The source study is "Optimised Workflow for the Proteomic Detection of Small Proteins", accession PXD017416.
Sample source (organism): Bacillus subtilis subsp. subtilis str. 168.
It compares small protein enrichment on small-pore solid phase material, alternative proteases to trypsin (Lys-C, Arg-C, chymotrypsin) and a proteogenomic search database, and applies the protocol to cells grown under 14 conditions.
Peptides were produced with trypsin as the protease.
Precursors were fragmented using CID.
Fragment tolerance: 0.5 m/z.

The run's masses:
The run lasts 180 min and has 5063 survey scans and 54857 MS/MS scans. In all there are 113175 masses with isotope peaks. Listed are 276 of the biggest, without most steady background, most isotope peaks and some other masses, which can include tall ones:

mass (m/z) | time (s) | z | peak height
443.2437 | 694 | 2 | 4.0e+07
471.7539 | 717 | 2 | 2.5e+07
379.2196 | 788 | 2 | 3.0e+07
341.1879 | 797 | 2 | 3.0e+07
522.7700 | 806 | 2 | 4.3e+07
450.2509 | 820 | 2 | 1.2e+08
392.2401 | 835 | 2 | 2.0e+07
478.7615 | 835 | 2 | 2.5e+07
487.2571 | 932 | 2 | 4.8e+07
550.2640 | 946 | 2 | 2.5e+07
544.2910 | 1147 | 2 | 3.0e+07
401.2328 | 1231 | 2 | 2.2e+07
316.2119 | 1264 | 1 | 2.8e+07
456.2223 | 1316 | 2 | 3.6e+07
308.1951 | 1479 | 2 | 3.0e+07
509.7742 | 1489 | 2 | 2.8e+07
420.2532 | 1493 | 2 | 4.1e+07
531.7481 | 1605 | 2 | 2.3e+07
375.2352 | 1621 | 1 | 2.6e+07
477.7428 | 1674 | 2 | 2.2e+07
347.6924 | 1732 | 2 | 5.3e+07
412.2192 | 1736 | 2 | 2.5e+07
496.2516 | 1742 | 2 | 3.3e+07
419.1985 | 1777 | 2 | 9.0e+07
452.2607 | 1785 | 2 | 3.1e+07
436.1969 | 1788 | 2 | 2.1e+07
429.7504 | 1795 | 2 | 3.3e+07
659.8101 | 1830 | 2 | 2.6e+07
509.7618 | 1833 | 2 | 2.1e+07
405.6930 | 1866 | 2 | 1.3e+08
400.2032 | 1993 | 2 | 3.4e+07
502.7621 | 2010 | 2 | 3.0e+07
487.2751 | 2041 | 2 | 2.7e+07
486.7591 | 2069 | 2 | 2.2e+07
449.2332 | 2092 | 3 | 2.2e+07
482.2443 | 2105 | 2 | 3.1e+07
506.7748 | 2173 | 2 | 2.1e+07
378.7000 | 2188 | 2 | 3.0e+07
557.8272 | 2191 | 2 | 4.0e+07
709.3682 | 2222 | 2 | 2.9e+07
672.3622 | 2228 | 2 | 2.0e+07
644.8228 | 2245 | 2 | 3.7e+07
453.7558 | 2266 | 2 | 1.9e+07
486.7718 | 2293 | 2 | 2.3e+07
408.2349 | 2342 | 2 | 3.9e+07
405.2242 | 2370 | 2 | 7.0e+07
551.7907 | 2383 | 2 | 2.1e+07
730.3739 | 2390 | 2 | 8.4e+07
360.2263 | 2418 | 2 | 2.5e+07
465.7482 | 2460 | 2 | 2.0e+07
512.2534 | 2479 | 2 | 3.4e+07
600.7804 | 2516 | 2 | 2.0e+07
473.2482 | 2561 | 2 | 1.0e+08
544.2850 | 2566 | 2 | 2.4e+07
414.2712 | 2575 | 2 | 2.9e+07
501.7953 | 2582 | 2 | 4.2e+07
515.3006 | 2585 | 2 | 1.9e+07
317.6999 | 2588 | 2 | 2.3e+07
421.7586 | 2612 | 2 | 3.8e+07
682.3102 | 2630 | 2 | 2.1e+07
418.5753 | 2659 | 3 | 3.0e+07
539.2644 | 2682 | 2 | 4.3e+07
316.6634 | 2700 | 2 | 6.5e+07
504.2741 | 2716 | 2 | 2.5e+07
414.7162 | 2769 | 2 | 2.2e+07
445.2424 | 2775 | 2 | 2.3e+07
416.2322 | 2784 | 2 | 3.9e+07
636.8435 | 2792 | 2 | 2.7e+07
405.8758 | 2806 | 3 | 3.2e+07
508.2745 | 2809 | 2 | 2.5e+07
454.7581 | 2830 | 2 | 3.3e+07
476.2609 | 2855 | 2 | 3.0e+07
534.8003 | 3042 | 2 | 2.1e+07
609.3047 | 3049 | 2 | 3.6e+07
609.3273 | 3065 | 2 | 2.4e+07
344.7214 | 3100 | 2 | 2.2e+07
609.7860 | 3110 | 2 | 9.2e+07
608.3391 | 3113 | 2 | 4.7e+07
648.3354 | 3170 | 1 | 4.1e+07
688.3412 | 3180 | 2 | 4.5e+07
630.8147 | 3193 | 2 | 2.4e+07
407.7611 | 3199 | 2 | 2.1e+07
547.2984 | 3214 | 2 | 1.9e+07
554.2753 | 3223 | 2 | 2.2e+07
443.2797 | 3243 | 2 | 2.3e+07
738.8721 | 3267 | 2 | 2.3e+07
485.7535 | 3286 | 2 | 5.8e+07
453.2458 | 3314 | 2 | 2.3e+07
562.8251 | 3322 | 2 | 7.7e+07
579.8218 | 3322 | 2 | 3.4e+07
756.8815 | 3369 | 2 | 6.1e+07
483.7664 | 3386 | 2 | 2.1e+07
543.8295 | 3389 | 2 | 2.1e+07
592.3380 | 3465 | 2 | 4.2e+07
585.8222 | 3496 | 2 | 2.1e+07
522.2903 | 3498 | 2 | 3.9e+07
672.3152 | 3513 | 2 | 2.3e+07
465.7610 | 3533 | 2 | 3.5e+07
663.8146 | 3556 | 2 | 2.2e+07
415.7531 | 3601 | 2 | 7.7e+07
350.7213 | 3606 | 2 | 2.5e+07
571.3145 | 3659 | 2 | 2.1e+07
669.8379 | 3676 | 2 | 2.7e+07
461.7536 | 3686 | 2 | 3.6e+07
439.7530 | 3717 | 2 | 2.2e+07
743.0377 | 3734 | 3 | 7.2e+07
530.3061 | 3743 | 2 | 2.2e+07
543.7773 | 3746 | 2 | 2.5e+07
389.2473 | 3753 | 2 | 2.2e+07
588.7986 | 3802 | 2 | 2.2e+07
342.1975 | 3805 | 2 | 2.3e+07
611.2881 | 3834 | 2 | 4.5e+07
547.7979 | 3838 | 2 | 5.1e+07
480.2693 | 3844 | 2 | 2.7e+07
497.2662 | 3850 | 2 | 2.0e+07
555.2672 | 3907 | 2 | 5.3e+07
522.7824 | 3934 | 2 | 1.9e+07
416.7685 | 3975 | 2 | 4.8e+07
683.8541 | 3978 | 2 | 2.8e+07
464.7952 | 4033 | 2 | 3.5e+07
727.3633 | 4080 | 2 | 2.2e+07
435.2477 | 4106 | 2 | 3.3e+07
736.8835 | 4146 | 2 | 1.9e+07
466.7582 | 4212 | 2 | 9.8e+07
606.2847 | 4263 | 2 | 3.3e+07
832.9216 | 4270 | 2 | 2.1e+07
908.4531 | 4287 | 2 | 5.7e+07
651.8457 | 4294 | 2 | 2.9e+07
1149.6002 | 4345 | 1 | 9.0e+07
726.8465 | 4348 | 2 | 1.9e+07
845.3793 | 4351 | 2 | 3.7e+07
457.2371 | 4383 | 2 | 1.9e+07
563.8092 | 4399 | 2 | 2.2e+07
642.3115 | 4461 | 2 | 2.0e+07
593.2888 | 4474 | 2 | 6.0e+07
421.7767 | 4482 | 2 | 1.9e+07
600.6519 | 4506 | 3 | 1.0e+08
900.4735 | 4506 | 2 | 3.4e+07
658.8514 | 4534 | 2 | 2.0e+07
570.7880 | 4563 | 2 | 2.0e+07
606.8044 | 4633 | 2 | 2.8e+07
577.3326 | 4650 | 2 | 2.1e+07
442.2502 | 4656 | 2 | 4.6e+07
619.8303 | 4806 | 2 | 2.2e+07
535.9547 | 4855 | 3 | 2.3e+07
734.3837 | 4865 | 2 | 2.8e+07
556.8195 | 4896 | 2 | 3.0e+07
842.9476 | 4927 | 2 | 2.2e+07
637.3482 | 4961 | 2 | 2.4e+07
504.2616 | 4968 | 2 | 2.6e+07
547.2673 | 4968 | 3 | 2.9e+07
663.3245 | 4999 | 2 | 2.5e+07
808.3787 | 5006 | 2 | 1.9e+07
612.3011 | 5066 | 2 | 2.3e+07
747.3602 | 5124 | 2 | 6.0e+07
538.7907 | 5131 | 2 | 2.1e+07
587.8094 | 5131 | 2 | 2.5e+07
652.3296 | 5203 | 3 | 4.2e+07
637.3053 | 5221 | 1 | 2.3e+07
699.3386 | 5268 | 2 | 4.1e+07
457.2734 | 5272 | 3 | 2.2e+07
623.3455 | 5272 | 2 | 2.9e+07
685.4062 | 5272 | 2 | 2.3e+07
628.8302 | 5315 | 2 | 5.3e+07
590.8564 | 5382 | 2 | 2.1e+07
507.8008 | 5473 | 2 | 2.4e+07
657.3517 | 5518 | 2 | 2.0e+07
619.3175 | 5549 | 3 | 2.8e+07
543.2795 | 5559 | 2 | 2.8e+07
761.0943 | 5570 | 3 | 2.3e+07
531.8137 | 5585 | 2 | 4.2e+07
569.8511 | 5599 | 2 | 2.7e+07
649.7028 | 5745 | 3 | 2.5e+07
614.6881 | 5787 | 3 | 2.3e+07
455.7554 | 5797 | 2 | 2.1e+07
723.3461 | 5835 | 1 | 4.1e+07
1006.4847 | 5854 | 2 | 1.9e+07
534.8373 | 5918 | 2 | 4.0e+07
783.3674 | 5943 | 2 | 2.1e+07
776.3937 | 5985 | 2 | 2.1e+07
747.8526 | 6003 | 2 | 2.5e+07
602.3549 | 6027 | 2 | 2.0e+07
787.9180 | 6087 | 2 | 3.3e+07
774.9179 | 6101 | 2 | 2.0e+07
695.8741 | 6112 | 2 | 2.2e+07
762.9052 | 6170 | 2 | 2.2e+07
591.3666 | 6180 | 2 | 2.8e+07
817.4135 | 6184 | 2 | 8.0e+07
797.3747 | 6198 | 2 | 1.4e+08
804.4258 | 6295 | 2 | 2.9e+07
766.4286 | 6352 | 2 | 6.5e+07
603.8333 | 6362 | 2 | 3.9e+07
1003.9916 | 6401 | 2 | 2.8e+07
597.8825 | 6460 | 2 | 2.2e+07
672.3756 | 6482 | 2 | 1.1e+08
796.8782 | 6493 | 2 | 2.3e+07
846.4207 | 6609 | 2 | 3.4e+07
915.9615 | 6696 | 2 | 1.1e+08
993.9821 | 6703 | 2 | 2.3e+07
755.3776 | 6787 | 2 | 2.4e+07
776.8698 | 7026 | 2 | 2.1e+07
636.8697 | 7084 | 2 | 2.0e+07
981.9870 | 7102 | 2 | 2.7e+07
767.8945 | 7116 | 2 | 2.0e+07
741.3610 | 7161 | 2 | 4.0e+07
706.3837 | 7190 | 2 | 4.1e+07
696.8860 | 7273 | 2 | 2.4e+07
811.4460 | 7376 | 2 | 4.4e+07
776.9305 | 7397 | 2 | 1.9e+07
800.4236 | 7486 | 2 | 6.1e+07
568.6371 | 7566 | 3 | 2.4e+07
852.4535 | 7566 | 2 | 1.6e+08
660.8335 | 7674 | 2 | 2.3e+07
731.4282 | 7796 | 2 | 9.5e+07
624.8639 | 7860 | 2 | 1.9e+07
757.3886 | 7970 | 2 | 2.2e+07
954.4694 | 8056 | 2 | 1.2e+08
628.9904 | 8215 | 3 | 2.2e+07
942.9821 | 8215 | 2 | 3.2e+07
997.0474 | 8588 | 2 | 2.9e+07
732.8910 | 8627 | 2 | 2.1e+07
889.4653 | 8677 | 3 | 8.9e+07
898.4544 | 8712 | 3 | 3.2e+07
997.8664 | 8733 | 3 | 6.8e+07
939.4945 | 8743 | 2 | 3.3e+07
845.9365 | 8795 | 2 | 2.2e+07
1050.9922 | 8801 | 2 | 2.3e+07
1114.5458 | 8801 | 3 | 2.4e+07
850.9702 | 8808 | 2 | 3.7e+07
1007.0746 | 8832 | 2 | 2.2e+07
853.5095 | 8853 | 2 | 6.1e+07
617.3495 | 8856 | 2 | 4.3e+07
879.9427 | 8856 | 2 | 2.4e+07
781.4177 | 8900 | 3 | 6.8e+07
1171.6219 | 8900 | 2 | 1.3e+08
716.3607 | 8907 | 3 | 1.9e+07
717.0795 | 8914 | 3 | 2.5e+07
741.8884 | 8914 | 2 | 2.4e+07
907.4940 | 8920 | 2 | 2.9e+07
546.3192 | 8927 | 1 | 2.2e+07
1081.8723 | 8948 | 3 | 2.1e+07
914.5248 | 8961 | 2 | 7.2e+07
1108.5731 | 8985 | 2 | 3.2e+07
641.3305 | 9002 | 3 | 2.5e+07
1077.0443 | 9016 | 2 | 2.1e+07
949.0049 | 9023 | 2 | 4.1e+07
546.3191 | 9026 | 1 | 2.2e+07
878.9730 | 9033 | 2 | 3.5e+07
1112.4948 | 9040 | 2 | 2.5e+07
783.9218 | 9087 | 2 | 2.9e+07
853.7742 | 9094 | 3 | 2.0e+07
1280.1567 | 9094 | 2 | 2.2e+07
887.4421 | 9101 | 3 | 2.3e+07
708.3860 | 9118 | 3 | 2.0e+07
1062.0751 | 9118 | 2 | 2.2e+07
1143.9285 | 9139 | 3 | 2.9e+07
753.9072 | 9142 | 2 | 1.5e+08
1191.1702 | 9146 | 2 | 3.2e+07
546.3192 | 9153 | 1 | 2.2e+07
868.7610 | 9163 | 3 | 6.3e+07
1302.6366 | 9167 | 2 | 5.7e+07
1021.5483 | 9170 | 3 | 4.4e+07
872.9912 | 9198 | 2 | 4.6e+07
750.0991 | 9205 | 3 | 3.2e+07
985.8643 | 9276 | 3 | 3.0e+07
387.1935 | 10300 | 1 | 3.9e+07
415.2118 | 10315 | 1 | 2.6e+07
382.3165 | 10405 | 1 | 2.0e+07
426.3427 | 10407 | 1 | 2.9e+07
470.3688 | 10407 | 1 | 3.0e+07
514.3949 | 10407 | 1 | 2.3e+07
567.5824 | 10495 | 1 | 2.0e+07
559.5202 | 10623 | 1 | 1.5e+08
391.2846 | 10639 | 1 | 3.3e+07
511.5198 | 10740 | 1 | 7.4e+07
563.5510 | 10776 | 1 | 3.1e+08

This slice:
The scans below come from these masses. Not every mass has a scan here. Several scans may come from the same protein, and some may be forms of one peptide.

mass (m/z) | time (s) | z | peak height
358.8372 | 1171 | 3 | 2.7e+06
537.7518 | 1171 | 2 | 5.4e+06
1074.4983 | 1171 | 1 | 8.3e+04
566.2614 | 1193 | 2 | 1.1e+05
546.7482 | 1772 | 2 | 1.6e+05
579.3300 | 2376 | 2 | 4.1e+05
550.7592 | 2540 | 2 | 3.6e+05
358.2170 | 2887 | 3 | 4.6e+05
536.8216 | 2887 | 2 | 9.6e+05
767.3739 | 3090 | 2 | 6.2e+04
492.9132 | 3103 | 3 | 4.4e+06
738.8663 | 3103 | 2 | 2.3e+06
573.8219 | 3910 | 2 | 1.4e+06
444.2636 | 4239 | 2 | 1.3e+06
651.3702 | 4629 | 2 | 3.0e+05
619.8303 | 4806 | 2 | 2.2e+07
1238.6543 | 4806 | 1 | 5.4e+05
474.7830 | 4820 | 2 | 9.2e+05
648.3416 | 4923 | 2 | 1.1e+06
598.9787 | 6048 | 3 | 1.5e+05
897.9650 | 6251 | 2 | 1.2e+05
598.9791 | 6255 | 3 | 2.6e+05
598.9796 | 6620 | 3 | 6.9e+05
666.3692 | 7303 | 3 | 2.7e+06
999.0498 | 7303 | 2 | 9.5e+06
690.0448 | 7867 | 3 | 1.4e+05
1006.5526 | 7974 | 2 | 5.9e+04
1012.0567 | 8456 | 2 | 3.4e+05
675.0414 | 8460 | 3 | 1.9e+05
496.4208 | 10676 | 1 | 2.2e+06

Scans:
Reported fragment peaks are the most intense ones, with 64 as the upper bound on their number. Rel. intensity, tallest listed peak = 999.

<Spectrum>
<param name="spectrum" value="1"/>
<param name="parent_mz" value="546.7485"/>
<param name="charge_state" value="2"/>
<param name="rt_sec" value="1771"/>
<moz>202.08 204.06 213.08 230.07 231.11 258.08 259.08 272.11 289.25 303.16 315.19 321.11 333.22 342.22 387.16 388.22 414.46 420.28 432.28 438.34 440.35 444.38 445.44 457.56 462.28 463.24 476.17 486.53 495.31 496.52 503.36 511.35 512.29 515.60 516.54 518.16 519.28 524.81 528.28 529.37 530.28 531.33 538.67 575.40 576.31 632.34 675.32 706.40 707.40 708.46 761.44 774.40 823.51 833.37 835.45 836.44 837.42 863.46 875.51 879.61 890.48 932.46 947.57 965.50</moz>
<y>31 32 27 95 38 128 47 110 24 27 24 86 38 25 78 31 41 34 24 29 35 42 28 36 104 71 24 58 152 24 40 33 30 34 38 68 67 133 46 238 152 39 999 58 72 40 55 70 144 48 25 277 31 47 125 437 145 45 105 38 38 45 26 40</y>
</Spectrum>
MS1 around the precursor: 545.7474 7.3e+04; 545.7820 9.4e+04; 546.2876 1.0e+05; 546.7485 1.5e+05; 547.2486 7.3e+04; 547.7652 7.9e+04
Fragment assignments: 230.07 (a2), 258.08 (b2), 315.19 (y3-H2O), 333.22 (y3), 387.16 (b3), 462.28 (y4), 518.16 (b4), 538.67 (precursor-NH3(2+)), 575.40 (y5), 706.40 (y6), 835.45 (y7)
Peptide: [Carbamidomethyl]-AEEMIEEGK, probability 65%; or AE[Carbamidomethyl]EMIEEGK, probability 10%
Same sequence; the site is what is uncertain.

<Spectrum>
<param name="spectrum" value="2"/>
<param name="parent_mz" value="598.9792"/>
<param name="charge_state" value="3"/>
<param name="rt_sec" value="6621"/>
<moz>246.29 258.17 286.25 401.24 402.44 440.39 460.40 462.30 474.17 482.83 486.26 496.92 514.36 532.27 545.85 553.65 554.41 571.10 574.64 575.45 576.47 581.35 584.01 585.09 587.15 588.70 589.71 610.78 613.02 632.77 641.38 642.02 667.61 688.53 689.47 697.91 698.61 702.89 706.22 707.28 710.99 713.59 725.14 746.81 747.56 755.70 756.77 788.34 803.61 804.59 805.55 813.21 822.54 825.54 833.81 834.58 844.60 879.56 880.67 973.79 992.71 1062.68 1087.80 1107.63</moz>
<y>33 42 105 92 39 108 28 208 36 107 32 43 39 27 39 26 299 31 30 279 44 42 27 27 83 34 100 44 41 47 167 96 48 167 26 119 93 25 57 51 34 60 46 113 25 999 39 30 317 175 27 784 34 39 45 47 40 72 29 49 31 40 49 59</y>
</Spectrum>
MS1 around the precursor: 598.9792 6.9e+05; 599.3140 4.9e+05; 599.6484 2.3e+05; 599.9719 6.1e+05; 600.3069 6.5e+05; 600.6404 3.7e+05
Fragment assignments: 246.29 (y2), 286.25 (b2), 401.24 (b3), 440.39 (b8(2+)), 462.30 (y4), 496.92 (b9(2+)), 514.36 (b4), 554.41 (b10(2+)), 575.45 (y5), 576.47 (y5+i), 613.02 (y11(2+)), 641.38 (y12(2+)), 667.61 (b12(2+)), 688.53 (y6), 689.47 (y6+i), 697.91 (y13(2+)), 710.99 (b13(2+)), 755.70 (y14(2+)), 803.61 (y7), 804.59 (y7+i), 813.21 (y15(2+)), 822.54 (b7), 879.56 (b8), 880.67 (b8+i), 973.79 (y9), 992.71 (b9), 1087.80 (y10), 1107.63 (b10)
Peptide: [Carbamidomethyl]-LDDIGHNGLDLISEVK, probability 80%

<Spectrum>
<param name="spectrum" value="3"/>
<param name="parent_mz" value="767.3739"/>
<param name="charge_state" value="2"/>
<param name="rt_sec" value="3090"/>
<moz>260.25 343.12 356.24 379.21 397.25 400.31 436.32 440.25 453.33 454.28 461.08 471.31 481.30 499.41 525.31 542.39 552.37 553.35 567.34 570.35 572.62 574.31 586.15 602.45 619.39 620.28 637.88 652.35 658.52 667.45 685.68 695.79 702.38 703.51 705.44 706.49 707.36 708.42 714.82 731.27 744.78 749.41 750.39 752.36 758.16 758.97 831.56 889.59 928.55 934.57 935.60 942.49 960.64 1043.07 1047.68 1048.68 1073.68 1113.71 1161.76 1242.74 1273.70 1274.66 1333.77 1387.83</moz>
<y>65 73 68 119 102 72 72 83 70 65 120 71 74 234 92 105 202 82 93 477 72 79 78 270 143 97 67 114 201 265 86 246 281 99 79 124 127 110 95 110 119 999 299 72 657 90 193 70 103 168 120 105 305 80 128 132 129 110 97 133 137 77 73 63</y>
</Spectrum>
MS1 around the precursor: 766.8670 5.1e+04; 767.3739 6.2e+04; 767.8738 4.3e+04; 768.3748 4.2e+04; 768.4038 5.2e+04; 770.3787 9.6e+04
Fragment assignments: 461.08 (b4), 499.41 (y4-H2O), 574.31 (b5), 667.45 (y11(2+)), 702.38 (y6), 758.16 (precursor-H2O(2+)), 831.56 (y7), 889.59 (b8), 942.49 (y8-H2O), 960.64 (y8), 1073.68 (y9), 1333.77 (y11), 1387.83 (b12)
Peptide: AEEMIEEGKE[Carbamidomethyl]LAK, probability 45%; or AEEMIEEGK[Carbamidomethyl]ELAK, probability 20%; or AEEMIEE[Carbamidomethyl]GKELAK, probability 5%
Same sequence; the site is what is uncertain.

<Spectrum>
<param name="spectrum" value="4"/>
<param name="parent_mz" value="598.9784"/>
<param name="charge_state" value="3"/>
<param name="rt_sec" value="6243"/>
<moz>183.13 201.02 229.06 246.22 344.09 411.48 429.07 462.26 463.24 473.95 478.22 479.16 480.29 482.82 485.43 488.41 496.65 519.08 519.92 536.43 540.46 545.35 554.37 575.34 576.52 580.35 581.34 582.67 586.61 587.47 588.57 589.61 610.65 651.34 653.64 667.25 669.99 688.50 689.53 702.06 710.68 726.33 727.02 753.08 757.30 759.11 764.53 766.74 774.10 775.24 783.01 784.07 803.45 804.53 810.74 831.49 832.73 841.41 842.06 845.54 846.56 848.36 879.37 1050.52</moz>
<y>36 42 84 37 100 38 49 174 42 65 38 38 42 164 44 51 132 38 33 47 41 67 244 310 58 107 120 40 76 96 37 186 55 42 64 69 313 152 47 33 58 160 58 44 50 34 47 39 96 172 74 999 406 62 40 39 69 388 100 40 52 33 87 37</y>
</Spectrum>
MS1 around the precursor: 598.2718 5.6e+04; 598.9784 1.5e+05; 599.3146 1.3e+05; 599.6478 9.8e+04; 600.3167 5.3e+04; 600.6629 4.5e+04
Fragment assignments: 201.02 (a2), 246.22 (y2), 344.09 (b3), 462.26 (y4), 463.24 (y4+i), 496.65 (b9(2+)), 554.37 (b10(2+)), 575.34 (y5), 576.52 (y5+i), 669.99 (y12(2+)), 688.50 (y6), 689.53 (y6+i), 726.33 (y13(2+)), 775.24 (b14(2+) or y14-H2O(2+)), 784.07 (y14(2+)), 803.45 (y7), 804.53 (y7+i), 841.41 (y15(2+)), 879.37 (b8)
Peptide: LDDIGH[Carbamidomethyl]NGLDLISEVK, probability 60%

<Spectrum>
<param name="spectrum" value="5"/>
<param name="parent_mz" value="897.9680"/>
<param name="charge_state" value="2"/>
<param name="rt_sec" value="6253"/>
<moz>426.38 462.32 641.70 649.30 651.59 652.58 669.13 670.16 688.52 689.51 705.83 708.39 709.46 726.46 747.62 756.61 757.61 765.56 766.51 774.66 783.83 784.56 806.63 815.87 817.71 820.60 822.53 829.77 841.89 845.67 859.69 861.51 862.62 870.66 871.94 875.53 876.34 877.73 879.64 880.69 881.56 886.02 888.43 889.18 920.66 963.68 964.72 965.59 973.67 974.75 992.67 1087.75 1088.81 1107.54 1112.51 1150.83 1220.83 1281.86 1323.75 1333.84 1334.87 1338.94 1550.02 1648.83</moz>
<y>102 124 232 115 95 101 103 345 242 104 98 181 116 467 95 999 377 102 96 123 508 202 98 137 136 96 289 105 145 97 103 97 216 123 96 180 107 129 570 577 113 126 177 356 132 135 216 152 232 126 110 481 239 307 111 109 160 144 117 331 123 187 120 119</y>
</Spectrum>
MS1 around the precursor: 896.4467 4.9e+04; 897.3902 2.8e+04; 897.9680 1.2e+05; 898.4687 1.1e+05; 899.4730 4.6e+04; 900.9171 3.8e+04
Fragment assignments: 462.32 (y4), 641.70 (y11(2+)), 670.16 (y12(2+)), 688.52 (y6), 689.51 (y6+i), 708.39 (b6), 726.46 (y13(2+)), 783.83 (y14(2+)), 822.53 (b7), 841.89 (y15(2+)), 861.51 (b8-H2O), 862.62 (b8-NH3), 879.64 (b8), 889.18 (precursor-H2O(2+)), 973.67 (y9), 974.75 (y9+i), 992.67 (b9), 1087.75 (y10), 1088.81 (y10+i), 1107.54 (b10), 1220.83 (b11), 1281.86 (y11), 1333.84 (b12), 1334.87 (b12+i), 1338.94 (y12), 1550.02 (b14 or y14-NH3), 1648.83 (b15)
Peptide: LDDIGH[Carbamidomethyl]NGLDLISEVK, probability 75%

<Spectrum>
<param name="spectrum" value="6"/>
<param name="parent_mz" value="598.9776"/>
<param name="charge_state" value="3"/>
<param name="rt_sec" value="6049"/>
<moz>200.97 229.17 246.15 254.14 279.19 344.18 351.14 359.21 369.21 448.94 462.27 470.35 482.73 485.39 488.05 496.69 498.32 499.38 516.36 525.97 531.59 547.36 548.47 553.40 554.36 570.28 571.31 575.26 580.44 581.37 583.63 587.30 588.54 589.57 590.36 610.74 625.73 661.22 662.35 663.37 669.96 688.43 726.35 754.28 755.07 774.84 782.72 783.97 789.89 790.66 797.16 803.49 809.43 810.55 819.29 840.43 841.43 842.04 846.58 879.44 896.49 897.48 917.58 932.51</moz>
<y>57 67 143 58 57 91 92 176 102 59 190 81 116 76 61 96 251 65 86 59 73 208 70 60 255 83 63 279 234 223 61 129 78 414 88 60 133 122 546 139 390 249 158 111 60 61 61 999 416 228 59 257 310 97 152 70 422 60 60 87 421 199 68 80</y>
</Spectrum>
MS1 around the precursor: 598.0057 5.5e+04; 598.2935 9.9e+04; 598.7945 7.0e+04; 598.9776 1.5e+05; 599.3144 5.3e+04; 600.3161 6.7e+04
Fragment assignments: 246.15 (y2), 344.18 (b3), 462.27 (y4), 496.69 (b9(2+)), 554.36 (b10(2+)), 575.26 (y5), 610.74 (b11(2+)), 669.96 (y12(2+)), 688.43 (y6), 726.35 (y13(2+)), 783.97 (y14(2+)), 803.49 (y7), 841.43 (y15(2+)), 879.44 (b8)
Peptide: LDDIGH[Carbamidomethyl]NGLDLISEVK, probability 65%

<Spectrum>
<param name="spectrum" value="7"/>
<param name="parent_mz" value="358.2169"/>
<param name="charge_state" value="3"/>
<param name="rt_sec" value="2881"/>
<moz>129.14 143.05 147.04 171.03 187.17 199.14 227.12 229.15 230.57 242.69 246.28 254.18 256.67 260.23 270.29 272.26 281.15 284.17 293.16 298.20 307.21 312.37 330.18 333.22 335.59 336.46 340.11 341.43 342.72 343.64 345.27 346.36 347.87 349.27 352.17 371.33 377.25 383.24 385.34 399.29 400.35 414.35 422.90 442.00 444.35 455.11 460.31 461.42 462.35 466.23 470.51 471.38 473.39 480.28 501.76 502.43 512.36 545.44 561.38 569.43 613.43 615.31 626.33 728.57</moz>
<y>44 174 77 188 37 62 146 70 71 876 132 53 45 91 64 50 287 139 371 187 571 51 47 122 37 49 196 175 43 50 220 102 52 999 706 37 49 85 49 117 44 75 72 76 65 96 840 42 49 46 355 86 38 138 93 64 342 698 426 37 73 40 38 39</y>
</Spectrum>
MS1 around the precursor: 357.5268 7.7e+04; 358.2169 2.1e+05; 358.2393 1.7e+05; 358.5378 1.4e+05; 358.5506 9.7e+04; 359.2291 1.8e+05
Fragment assignments: 129.14 (y1-H2O), 229.15 (y2-NH3), 246.28 (y2), 256.67 (b4(2+)), 270.29 (b2), 281.15 (y5(2+)), 298.20 (b5-H2O(2+)), 307.21 (b5(2+)), 345.27 (y3), 352.17 (precursor-H2O(3+)), 371.33 (a3), 399.29 (b3), 400.35 (b3+i), 414.35 (b7(2+)), 460.31 (y4), 461.42 (y4+i), 480.28 (y8(2+)), 512.36 (b4), 561.38 (y5), 613.43 (b5), 728.57 (b6)
Peptide: LREITDVVK, probability 99%

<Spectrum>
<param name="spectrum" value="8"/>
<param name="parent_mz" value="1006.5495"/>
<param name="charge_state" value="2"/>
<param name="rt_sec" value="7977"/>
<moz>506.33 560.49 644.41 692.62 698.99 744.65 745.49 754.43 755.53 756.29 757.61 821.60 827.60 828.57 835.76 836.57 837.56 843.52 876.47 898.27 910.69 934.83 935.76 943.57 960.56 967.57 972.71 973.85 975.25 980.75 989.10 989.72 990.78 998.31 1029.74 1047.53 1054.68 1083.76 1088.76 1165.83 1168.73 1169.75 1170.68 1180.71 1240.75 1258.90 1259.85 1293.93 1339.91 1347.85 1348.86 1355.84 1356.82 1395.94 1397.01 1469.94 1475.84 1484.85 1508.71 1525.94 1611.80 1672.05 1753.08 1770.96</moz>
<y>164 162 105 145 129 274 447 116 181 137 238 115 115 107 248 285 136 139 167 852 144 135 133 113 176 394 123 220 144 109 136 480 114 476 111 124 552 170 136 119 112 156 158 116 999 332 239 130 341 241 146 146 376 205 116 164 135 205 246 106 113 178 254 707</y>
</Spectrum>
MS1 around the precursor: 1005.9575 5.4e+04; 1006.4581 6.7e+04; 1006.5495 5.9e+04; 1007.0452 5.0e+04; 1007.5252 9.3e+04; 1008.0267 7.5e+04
Fragment assignments: -
Peptide: no confident match

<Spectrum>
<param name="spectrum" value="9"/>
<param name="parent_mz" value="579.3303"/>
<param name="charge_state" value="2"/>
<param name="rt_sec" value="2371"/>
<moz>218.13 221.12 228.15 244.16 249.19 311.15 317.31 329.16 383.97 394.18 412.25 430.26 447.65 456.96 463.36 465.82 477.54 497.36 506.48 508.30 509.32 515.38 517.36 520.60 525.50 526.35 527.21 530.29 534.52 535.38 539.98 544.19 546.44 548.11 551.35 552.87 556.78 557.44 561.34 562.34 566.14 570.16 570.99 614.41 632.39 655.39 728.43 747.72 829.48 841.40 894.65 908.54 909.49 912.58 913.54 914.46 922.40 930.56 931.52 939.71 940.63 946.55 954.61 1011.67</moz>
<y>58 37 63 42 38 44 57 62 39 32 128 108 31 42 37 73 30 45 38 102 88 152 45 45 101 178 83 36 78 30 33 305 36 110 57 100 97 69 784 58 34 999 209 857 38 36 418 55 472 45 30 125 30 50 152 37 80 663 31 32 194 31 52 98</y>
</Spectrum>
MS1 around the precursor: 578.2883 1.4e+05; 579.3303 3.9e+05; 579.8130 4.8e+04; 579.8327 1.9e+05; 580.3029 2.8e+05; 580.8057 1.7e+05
Fragment assignments: 218.13 (y2), 228.15 (b3), 311.15 (b4-H2O), 317.31 (y3), 329.16 (b4), 412.25 (b5-H2O), 430.26 (b5 or y4), 465.82 (y9(2+)), 515.38 (y10(2+)), 517.36 (y5), 526.35 (b6-H2O), 527.21 (b6-H2O+i), 544.19 (b6 or y11(2+)), 570.16 (precursor-H2O(2+)), 614.41 (y6), 728.43 (y7), 829.48 (y8), 841.40 (b9), 913.54 (y9-NH3), 914.46 (y9-NH3+i), 930.56 (y9), 931.52 (y9+i), 940.63 (b10), 1011.67 (b11)
Peptide: AGVTTNPSLVAK, probability 99%

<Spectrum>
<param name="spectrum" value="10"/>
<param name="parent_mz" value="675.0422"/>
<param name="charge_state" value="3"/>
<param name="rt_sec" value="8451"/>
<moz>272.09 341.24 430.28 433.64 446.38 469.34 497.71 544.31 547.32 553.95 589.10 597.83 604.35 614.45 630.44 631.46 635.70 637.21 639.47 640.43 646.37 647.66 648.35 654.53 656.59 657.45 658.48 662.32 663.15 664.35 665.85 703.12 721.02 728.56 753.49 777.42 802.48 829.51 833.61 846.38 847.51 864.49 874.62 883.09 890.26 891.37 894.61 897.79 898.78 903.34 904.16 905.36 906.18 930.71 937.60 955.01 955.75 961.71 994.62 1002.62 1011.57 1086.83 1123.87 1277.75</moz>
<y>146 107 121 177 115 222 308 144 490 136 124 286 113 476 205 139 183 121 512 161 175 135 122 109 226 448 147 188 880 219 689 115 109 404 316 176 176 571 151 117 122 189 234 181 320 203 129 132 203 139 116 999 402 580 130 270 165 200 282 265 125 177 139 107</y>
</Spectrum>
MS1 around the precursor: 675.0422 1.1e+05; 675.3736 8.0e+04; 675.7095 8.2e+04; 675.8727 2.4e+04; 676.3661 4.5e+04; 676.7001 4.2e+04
Compared with scan 9, this peptide measures about 865.46 Da heavier. Recurring here: that scan's y6, y7, y8 and y9.
Fragment assignments: 341.24 (b3), 430.28 (y4), 497.71 (b10(2+)), 547.32 (b11(2+)), 589.10 (b12-H2O(2+)), 597.83 (b12(2+)), 614.45 (y6), 639.47 (b13-H2O(2+)), 648.35 (b13(2+)), 721.02 (y15(2+)), 728.56 (y7), 753.49 (b7), 777.42 (y16(2+)), 829.51 (y8), 890.26 (y18-H2O(2+)), 894.61 (b18-H2O(2+)), 930.71 (y9), 937.60 (b9), 994.62 (b10), 1086.83 (y11), 1277.75 (b13-H2O)
Peptide: [Delta:H(2)C(2)]-EANELGILAGVTTNPSLVAK, probability 75%

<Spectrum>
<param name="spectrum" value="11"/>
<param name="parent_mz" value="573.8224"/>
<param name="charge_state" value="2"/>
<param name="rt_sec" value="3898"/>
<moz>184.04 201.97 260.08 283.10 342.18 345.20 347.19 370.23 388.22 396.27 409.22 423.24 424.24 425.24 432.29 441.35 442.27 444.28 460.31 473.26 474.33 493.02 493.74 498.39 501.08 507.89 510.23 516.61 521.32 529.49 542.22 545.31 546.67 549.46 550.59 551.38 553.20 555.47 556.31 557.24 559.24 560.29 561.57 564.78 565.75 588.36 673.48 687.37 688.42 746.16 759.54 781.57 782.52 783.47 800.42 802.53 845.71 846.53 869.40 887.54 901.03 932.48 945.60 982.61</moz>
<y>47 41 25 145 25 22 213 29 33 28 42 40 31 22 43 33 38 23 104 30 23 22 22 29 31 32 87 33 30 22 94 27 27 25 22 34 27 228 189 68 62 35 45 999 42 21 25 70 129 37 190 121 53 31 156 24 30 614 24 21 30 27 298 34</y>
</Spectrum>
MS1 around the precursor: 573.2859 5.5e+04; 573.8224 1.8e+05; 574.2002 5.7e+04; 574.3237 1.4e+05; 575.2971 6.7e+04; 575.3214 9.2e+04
Fragment assignments: 184.04 (b2-H2O), 283.10 (b3-H2O), 347.19 (y3), 370.23 (b4-H2O), 388.22 (b4), 460.31 (y4), 564.78 (precursor-H2O(2+)), 588.36 (b6), 687.37 (b7), 688.42 (y6), 759.54 (y7), 800.42 (b8), 846.53 (y8), 869.40 (b9-H2O), 887.54 (b9), 945.60 (y9), 982.61 (b10-H2O)
Peptide: [Carbamidomethyl]-GSVSAEVISLK, probability 50%

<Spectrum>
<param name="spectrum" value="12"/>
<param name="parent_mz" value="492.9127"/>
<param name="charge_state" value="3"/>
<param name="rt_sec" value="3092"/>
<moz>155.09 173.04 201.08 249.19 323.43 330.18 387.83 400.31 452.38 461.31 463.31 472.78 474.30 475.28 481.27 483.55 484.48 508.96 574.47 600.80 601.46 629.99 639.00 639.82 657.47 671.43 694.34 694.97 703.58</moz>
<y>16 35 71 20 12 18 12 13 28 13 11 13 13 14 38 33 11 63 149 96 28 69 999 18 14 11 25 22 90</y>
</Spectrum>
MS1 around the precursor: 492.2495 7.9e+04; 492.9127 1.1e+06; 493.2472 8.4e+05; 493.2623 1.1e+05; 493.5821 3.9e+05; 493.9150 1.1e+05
Fragment assignments: 201.08 (b2), 452.38 (y8(2+)), 508.96 (y9(2+)), 574.47 (y10(2+) or b5), 629.99 (y11-H2O(2+)), 639.00 (y11(2+)), 703.58 (y12(2+) or b6)
Peptide: AEEMIEEGKELAK, probability 99%

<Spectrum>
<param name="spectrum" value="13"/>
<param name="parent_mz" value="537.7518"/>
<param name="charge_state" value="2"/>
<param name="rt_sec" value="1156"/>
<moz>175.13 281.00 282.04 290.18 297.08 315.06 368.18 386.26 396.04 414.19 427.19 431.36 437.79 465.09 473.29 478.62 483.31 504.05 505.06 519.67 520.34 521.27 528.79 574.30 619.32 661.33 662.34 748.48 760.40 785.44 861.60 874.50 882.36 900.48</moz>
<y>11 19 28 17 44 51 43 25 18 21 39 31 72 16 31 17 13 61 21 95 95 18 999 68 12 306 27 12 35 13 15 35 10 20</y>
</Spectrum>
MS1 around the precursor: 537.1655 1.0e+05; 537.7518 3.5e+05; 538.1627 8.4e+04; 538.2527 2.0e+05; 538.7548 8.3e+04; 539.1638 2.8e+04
Fragment assignments: 175.13 (y1), 290.18 (y2), 297.08 (b3-H2O), 315.06 (b3), 386.26 (a4), 414.19 (b4), 427.19 (y3), 437.79 (y7(2+)), 528.79 (precursor-H2O(2+)), 574.30 (y4), 661.33 (y5), 662.34 (y5+i), 760.40 (y6), 874.50 (y7), 882.36 (b8-H2O)
Peptide: EANVSFHDR, probability 99%

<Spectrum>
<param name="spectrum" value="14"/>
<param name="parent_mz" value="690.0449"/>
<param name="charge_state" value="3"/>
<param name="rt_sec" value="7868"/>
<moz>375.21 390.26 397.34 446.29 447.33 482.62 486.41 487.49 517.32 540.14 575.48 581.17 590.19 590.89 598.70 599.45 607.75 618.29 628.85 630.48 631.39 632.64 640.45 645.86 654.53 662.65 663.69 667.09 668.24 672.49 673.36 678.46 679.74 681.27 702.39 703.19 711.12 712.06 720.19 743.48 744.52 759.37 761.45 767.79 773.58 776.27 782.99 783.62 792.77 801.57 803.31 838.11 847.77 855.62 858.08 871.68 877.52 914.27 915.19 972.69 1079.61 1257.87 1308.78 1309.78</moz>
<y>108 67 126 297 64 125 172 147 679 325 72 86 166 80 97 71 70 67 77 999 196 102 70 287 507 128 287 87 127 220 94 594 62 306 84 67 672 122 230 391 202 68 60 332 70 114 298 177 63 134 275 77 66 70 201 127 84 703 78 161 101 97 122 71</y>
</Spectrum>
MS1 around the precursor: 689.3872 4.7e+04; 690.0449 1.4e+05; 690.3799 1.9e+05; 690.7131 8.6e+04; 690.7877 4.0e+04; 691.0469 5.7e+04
Fragment assignments: 375.21 (y3), 446.29 (y4), 447.33 (y4+i), 517.32 (y5), 630.48 (y6), 631.39 (y6+i), 654.53 (b11-H2O(2+)), 663.69 (b11(2+)), 711.12 (b12-H2O(2+)), 720.19 (b12(2+)), 743.48 (y7), 744.52 (y7+i), 782.99 (y14(2+)), 871.68 (y8), 914.27 (y16(2+)), 972.69 (y9), 1257.87 (y12)
Peptide: QIFDIH[Carbamidomethyl]GLDTQIIAASIR, probability 60%; or QIFDIHGLD[Carbamidomethyl]TQIIAASIR, probability 10%
Same sequence; the site is what is uncertain.

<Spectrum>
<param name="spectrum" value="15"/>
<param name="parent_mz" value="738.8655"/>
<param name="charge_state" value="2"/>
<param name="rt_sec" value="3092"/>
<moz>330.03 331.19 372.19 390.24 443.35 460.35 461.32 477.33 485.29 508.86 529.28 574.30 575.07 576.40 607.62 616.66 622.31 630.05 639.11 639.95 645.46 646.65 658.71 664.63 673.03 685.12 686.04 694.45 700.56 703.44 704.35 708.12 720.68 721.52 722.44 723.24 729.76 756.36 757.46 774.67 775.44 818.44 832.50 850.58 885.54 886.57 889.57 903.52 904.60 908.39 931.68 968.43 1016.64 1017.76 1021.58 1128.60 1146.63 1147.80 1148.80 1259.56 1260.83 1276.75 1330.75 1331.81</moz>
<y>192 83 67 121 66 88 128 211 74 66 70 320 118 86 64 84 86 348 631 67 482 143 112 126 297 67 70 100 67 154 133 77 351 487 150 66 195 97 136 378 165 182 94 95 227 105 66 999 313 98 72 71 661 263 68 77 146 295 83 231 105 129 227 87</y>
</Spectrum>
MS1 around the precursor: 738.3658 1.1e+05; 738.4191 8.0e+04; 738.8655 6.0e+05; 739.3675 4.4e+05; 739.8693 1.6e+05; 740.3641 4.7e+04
Fragment assignments: 330.03 (b3), 460.35 (y4), 461.32 (b4), 508.86 (y9(2+)), 574.30 (b5), 639.11 (y11(2+)), 645.46 (y6), 646.65 (y6+i), 703.44 (b6), 729.76 (precursor-H2O(2+)), 757.46 (y7-NH3), 774.67 (y7), 832.50 (b7), 885.54 (y8-H2O), 886.57 (y8-H2O+i), 889.57 (b8), 903.52 (y8), 904.60 (y8+i), 1016.64 (y9), 1017.76 (y9+i), 1128.60 (b10-H2O), 1146.63 (b10), 1147.80 (y10), 1148.80 (y10+i), 1259.56 (b11), 1276.75 (y11), 1330.75 (b12), 1331.81 (b12+i)
Peptide: AEEMIEEGKELAK, probability 99%

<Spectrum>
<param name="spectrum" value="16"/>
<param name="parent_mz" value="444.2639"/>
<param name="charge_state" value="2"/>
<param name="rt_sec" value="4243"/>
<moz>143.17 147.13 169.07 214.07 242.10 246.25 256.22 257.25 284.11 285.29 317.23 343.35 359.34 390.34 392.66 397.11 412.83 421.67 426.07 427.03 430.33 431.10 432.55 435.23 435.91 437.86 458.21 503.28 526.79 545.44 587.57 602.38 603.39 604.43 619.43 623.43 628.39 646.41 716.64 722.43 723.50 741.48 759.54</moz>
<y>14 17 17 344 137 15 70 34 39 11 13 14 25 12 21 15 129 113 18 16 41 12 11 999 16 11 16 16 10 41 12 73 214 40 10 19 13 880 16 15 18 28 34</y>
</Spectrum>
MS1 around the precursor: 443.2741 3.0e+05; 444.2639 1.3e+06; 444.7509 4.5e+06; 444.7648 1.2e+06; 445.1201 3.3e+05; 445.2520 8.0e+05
Fragment assignments: 214.07 (a2), 242.10 (b2), 430.33 (y4), 435.23 (precursor-H2O(2+)), 545.44 (y5), 646.41 (y6), 759.54 (y7)
Peptide: [Carbamidomethyl]-ALTDLGIK, probability 80%

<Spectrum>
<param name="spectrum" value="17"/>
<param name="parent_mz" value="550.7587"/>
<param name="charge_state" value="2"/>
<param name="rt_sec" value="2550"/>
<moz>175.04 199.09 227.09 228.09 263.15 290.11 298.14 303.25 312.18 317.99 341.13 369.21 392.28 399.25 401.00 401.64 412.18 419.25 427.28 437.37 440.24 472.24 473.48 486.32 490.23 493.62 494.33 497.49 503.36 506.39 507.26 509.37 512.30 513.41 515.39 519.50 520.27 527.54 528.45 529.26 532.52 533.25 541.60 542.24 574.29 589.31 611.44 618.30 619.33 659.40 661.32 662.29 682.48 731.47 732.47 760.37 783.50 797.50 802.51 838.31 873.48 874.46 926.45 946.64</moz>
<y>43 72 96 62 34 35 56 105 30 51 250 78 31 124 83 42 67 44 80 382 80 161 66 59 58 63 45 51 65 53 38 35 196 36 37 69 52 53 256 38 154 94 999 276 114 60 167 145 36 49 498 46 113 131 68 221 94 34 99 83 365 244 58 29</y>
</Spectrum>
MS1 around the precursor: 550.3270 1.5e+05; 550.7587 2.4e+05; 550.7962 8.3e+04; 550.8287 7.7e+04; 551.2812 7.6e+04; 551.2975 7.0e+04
Against scan 13, this peptide measures about 26.01 Da heavier. Shared peaks include scan 13's y1, y2, y3, y4, y5, y6 and y7. Shifted by that mass: scan 13's b3 to 341.13, b4 to 440.24.
Fragment assignments: 175.04 (y1), 199.09 (a2), 227.09 (b2), 290.11 (y2), 341.13 (b3), 412.18 (a4), 427.28 (y3), 440.24 (b4), 541.60 (precursor-H2O(2+)), 574.29 (y4), 661.32 (y5), 662.29 (y5+i), 760.37 (y6), 874.46 (y7), 926.45 (b8)
Peptide: [Delta:H(2)C(2)]-EANVSFHDR, probability 85%

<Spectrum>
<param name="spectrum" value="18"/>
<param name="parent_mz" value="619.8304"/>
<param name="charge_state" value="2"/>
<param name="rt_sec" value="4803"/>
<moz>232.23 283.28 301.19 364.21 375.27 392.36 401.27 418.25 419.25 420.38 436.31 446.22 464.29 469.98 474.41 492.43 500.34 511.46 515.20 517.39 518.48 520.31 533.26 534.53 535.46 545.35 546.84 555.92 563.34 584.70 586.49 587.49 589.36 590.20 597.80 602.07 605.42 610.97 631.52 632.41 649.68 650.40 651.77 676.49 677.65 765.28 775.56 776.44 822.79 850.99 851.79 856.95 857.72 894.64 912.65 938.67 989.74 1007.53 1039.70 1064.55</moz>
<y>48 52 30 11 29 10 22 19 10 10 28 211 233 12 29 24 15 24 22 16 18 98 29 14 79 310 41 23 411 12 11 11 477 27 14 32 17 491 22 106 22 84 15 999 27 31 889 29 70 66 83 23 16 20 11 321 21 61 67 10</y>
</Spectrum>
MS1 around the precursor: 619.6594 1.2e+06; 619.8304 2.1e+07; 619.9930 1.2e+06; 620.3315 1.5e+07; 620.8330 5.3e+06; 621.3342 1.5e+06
Fragment assignments: 232.23 (y2), 283.28 (b4-H2O), 301.19 (b4), 436.31 (a5), 446.22 (b5-H2O), 464.29 (b5), 474.41 (y4-H2O), 492.43 (y4), 520.31 (y9(2+)), 535.46 (a6), 545.35 (b6-H2O), 555.92 (y10(2+)), 563.34 (b6), 589.36 (y5), 590.20 (y5+i), 610.97 (precursor-H2O(2+)), 632.41 (b7-H2O), 650.40 (b7), 676.49 (y6), 677.65 (y6+i), 775.56 (y7), 776.44 (y7+i), 894.64 (b9), 938.67 (y8), 1007.53 (b10), 1039.70 (y9)
Peptide: AGATYVSPFLGR, probability 99%

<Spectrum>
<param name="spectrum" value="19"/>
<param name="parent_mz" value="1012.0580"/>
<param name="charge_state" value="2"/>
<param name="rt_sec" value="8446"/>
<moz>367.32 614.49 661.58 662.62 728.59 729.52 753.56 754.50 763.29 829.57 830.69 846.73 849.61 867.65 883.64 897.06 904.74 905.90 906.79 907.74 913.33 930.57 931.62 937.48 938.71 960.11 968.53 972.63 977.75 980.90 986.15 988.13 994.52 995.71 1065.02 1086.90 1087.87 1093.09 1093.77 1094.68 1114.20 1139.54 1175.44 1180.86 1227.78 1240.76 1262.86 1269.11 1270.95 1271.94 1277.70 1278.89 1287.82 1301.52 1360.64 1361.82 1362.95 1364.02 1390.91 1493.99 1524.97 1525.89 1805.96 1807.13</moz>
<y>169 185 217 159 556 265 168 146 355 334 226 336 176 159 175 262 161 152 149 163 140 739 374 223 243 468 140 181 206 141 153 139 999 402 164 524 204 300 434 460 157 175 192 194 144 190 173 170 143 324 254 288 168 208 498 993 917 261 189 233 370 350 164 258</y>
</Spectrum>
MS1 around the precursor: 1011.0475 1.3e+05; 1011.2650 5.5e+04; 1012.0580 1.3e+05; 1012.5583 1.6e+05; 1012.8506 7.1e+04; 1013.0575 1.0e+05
Fragment assignments: 614.49 (y6), 728.59 (y7), 729.52 (y7+i), 753.56 (b7), 829.57 (y8), 830.69 (y8+i), 849.61 (b8-NH3), 930.57 (y9), 931.62 (y9+i), 937.48 (b9), 994.52 (b10), 995.71 (b10+i), 1086.90 (y11), 1087.87 (y11+i), 1093.77 (b11), 1270.95 (y13), 1277.70 (b13-H2O), 1805.96 (b18)
Peptide: [Delta:H(2)C(2)]-EANELGILAGVTTNPSLVAK, probability 40%

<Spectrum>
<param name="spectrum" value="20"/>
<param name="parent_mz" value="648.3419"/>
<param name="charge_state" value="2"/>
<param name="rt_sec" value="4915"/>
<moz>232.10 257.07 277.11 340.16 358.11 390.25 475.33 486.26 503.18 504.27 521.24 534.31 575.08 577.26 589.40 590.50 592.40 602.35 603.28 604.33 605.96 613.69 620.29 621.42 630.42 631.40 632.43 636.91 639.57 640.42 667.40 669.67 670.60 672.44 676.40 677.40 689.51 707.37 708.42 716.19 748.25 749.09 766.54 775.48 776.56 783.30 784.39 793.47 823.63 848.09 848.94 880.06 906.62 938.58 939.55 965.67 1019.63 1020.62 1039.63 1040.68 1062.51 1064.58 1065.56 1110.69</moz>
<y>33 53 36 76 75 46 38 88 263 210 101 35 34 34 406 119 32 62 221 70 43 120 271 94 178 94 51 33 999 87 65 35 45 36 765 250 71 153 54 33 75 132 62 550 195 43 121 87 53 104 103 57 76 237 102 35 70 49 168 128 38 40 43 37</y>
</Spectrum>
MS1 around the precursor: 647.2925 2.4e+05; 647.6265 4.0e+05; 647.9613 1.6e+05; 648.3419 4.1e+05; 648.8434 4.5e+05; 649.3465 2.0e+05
Against scan 18, the neutral mass is about 57.02 Da heavier. Recurring here: scan 18's y2, y5, y6, y7, y8 and y9. Shifted by that mass: that scan's b4 to 358.11, b5 to 521.24, b6 to 620.29, b7 to 707.37, b10 to 1064.58.
Fragment assignments: 232.10 (y2), 257.07 (b3), 340.16 (b4-H2O), 358.11 (b4), 475.33 (y4-NH3), 503.18 (b5-H2O), 521.24 (b5), 589.40 (y5), 590.50 (y5+i), 592.40 (a6), 602.35 (b6-H2O), 620.29 (b6), 621.42 (b6+i), 639.57 (precursor-H2O(2+)), 676.40 (y6), 677.40 (y6+i), 707.37 (b7), 708.42 (b7+i), 775.48 (y7), 776.56 (y7+i), 938.58 (y8), 939.55 (y8+i), 1039.63 (y9), 1040.68 (y9+i), 1064.58 (b10), 1110.69 (y10)
Peptide: [Carbamidomethyl]-AGATYVSPFLGR, probability 65%

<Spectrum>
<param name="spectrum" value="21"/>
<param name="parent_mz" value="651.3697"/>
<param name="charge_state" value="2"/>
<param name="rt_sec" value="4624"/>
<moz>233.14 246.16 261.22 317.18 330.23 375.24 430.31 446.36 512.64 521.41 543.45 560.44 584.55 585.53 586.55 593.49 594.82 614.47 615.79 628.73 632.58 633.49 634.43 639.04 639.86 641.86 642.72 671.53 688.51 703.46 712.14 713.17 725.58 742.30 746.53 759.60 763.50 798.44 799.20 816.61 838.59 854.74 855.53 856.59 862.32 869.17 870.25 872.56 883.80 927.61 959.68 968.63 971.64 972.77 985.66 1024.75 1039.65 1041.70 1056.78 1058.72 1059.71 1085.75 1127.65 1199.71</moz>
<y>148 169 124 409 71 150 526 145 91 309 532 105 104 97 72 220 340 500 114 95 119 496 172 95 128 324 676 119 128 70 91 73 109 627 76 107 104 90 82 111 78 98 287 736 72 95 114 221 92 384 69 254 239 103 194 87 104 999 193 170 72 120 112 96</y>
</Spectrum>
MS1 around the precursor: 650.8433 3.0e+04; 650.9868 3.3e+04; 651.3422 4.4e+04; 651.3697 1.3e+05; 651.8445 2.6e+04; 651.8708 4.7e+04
Fragment assignments: 233.14 (a2), 246.16 (y2), 261.22 (b2), 317.18 (y3), 375.24 (b3), 430.31 (y4), 446.36 (b4), 521.41 (y10(2+)), 543.45 (y5), 560.44 (b5), 594.82 (y11(2+)), 614.47 (y6), 642.72 (precursor-H2O(2+)), 688.51 (b6), 838.59 (y8-H2O), 855.53 (b8-NH3), 856.59 (y8), 872.56 (b8), 927.61 (y9), 968.63 (b9-NH3), 985.66 (b9), 1039.65 (b10-NH3), 1041.70 (y10), 1056.78 (b10), 1127.65 (b11)
Peptide: IFNANQALLAAR, probability 99%

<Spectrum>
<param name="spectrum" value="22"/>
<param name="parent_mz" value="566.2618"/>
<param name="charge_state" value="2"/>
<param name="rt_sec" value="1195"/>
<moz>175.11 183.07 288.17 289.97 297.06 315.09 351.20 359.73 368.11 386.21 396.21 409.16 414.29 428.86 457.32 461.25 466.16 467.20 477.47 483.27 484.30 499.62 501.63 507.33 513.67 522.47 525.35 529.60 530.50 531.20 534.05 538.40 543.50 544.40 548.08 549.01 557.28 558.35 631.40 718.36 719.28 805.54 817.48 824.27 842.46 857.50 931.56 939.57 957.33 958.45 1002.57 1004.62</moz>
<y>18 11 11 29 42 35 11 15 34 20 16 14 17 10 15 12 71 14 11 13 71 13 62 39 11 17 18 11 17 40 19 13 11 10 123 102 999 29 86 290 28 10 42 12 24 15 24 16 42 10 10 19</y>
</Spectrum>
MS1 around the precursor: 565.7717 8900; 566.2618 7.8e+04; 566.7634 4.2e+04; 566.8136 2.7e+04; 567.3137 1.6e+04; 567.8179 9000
Compared with scan 13, this peptide measures about 57.02 Da heavier. Recurring here: scan 13's b3 and y2. Shifted by that mass: that scan's y4 to 631.40, y5 to 718.36, y6 to 817.48, y7 to 931.56.
Fragment assignments: 289.97 (y2), 297.06 (b3-H2O), 315.09 (b3), 557.28 (precursor-H2O(2+)), 631.40 (y4), 718.36 (y5), 719.28 (y5+i), 817.48 (y6), 842.46 (b7), 931.56 (y7), 957.33 (b8), 958.45 (b8+i)
Peptide: EANVSFH[Carbamidomethyl]DR, probability 75%

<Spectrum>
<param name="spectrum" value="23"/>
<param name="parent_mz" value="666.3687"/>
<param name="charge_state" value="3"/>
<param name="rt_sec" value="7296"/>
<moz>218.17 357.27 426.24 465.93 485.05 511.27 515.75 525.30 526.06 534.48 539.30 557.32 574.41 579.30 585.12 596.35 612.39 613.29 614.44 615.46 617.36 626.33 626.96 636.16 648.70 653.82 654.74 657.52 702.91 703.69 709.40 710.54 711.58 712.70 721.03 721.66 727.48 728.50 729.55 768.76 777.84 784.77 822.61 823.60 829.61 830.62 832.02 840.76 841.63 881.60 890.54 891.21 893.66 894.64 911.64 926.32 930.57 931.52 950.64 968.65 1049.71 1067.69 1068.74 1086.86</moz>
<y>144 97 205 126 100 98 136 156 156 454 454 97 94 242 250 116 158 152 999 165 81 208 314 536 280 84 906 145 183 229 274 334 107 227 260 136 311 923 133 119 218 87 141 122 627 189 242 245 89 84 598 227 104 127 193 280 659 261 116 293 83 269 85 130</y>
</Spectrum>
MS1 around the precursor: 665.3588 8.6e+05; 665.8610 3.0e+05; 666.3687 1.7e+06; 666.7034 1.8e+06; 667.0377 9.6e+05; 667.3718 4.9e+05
Relative to scan 9, the neutral mass is about 839.44 Da heavier. Recurring here: that scan's y2, y7, y8, y9, y9(2+) and y10(2+). Moved by the same mass: that scan's b3 to 1067.69 (b11 here).
Fragment assignments: 218.17 (y2), 426.24 (b4-H2O), 465.93 (y9(2+)), 485.05 (b10(2+)), 515.75 (y10(2+)), 534.48 (b11(2+)), 539.30 (b5-H2O), 557.32 (b5), 585.12 (b12(2+)), 596.35 (b6-H2O), 614.44 (y6 or b6), 636.16 (y13(2+)), 710.54 (y7-H2O or b7-NH3), 721.03 (y15(2+)), 727.48 (b7), 728.50 (y7), 729.55 (y7+i), 777.84 (y16(2+)), 784.77 (b16(2+)), 829.61 (y8), 830.62 (y8+i), 832.02 (b17-H2O(2+)), 881.60 (b18-H2O(2+)), 890.54 (b18(2+)), 911.64 (b9), 930.57 (y9), 931.52 (y9+i), 950.64 (b10-H2O), 968.65 (b10), 1049.71 (b11-H2O), 1067.69 (b11), 1068.74 (b11+i), 1086.86 (y11)
Peptide: EANELGILAGVTTNPSLVAK, probability 99%

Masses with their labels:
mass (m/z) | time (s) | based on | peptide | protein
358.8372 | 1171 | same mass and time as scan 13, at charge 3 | EANVSFHDR | tal
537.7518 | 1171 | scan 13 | EANVSFHDR | tal
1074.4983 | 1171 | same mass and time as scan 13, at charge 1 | EANVSFHDR | tal
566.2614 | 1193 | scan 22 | EANVSFH[Carbamidomethyl]DR (uncertain) | tal, if the peptide is right
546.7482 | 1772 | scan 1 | [Carbamidomethyl]-AEEMIEEGK (uncertain) | tal, if the peptide is right
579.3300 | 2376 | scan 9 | AGVTTNPSLVAK | tal
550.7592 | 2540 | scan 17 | [Delta:H(2)C(2)]-EANVSFHDR | tal
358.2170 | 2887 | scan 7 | LREITDVVK | tal
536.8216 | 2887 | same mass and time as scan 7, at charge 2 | LREITDVVK | tal
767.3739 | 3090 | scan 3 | AEEMIEEGKE[Carbamidomethyl]LAK (only a guess) | tal, if the peptide is right
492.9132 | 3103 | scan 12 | AEEMIEEGKELAK | tal
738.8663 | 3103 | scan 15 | AEEMIEEGKELAK | tal
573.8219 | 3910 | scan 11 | [Carbamidomethyl]-GSVSAEVISLK (uncertain) | tal, if the peptide is right
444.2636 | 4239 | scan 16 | [Carbamidomethyl]-ALTDLGIK (uncertain) | tal, if the peptide is right
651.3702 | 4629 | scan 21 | IFNANQALLAAR | tal
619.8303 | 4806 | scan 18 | AGATYVSPFLGR | tal
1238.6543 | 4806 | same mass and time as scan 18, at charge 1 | AGATYVSPFLGR | tal
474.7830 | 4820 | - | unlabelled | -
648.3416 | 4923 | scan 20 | [Carbamidomethyl]-AGATYVSPFLGR (uncertain) | tal, if the peptide is right
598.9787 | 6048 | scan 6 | LDDIGH[Carbamidomethyl]NGLDLISEVK (uncertain) | tal, if the peptide is right
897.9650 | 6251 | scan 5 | LDDIGH[Carbamidomethyl]NGLDLISEVK (uncertain) | tal, if the peptide is right
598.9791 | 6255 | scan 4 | LDDIGH[Carbamidomethyl]NGLDLISEVK (uncertain) | tal, if the peptide is right
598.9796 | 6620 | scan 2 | [Carbamidomethyl]-LDDIGHNGLDLISEVK (uncertain) | tal, if the peptide is right
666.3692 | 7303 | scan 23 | EANELGILAGVTTNPSLVAK | tal
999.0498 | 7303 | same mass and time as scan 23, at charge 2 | EANELGILAGVTTNPSLVAK | tal
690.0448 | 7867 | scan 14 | QIFDIH[Carbamidomethyl]GLDTQIIAASIR (uncertain) | tal, if the peptide is right
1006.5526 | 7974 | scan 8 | unlabelled | -
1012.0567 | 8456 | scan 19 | [Delta:H(2)C(2)]-EANELGILAGVTTNPSLVAK (only a guess) | tal, if the peptide is right
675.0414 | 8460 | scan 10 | [Delta:H(2)C(2)]-EANELGILAGVTTNPSLVAK (uncertain) | tal, if the peptide is right
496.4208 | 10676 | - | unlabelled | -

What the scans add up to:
- Scans 7, 9, 12, 13, 15, 17, 18, 21 and 23: 7 peptides of Transaldolase (tal, P19669). These scans cover residues 15-52, 64-76 and 110-133 of its 212 residues. Scans 1, 2, 3, 4, 5, 6, 10, 11, 14, 16, 19, 20 and 22 may belong here too.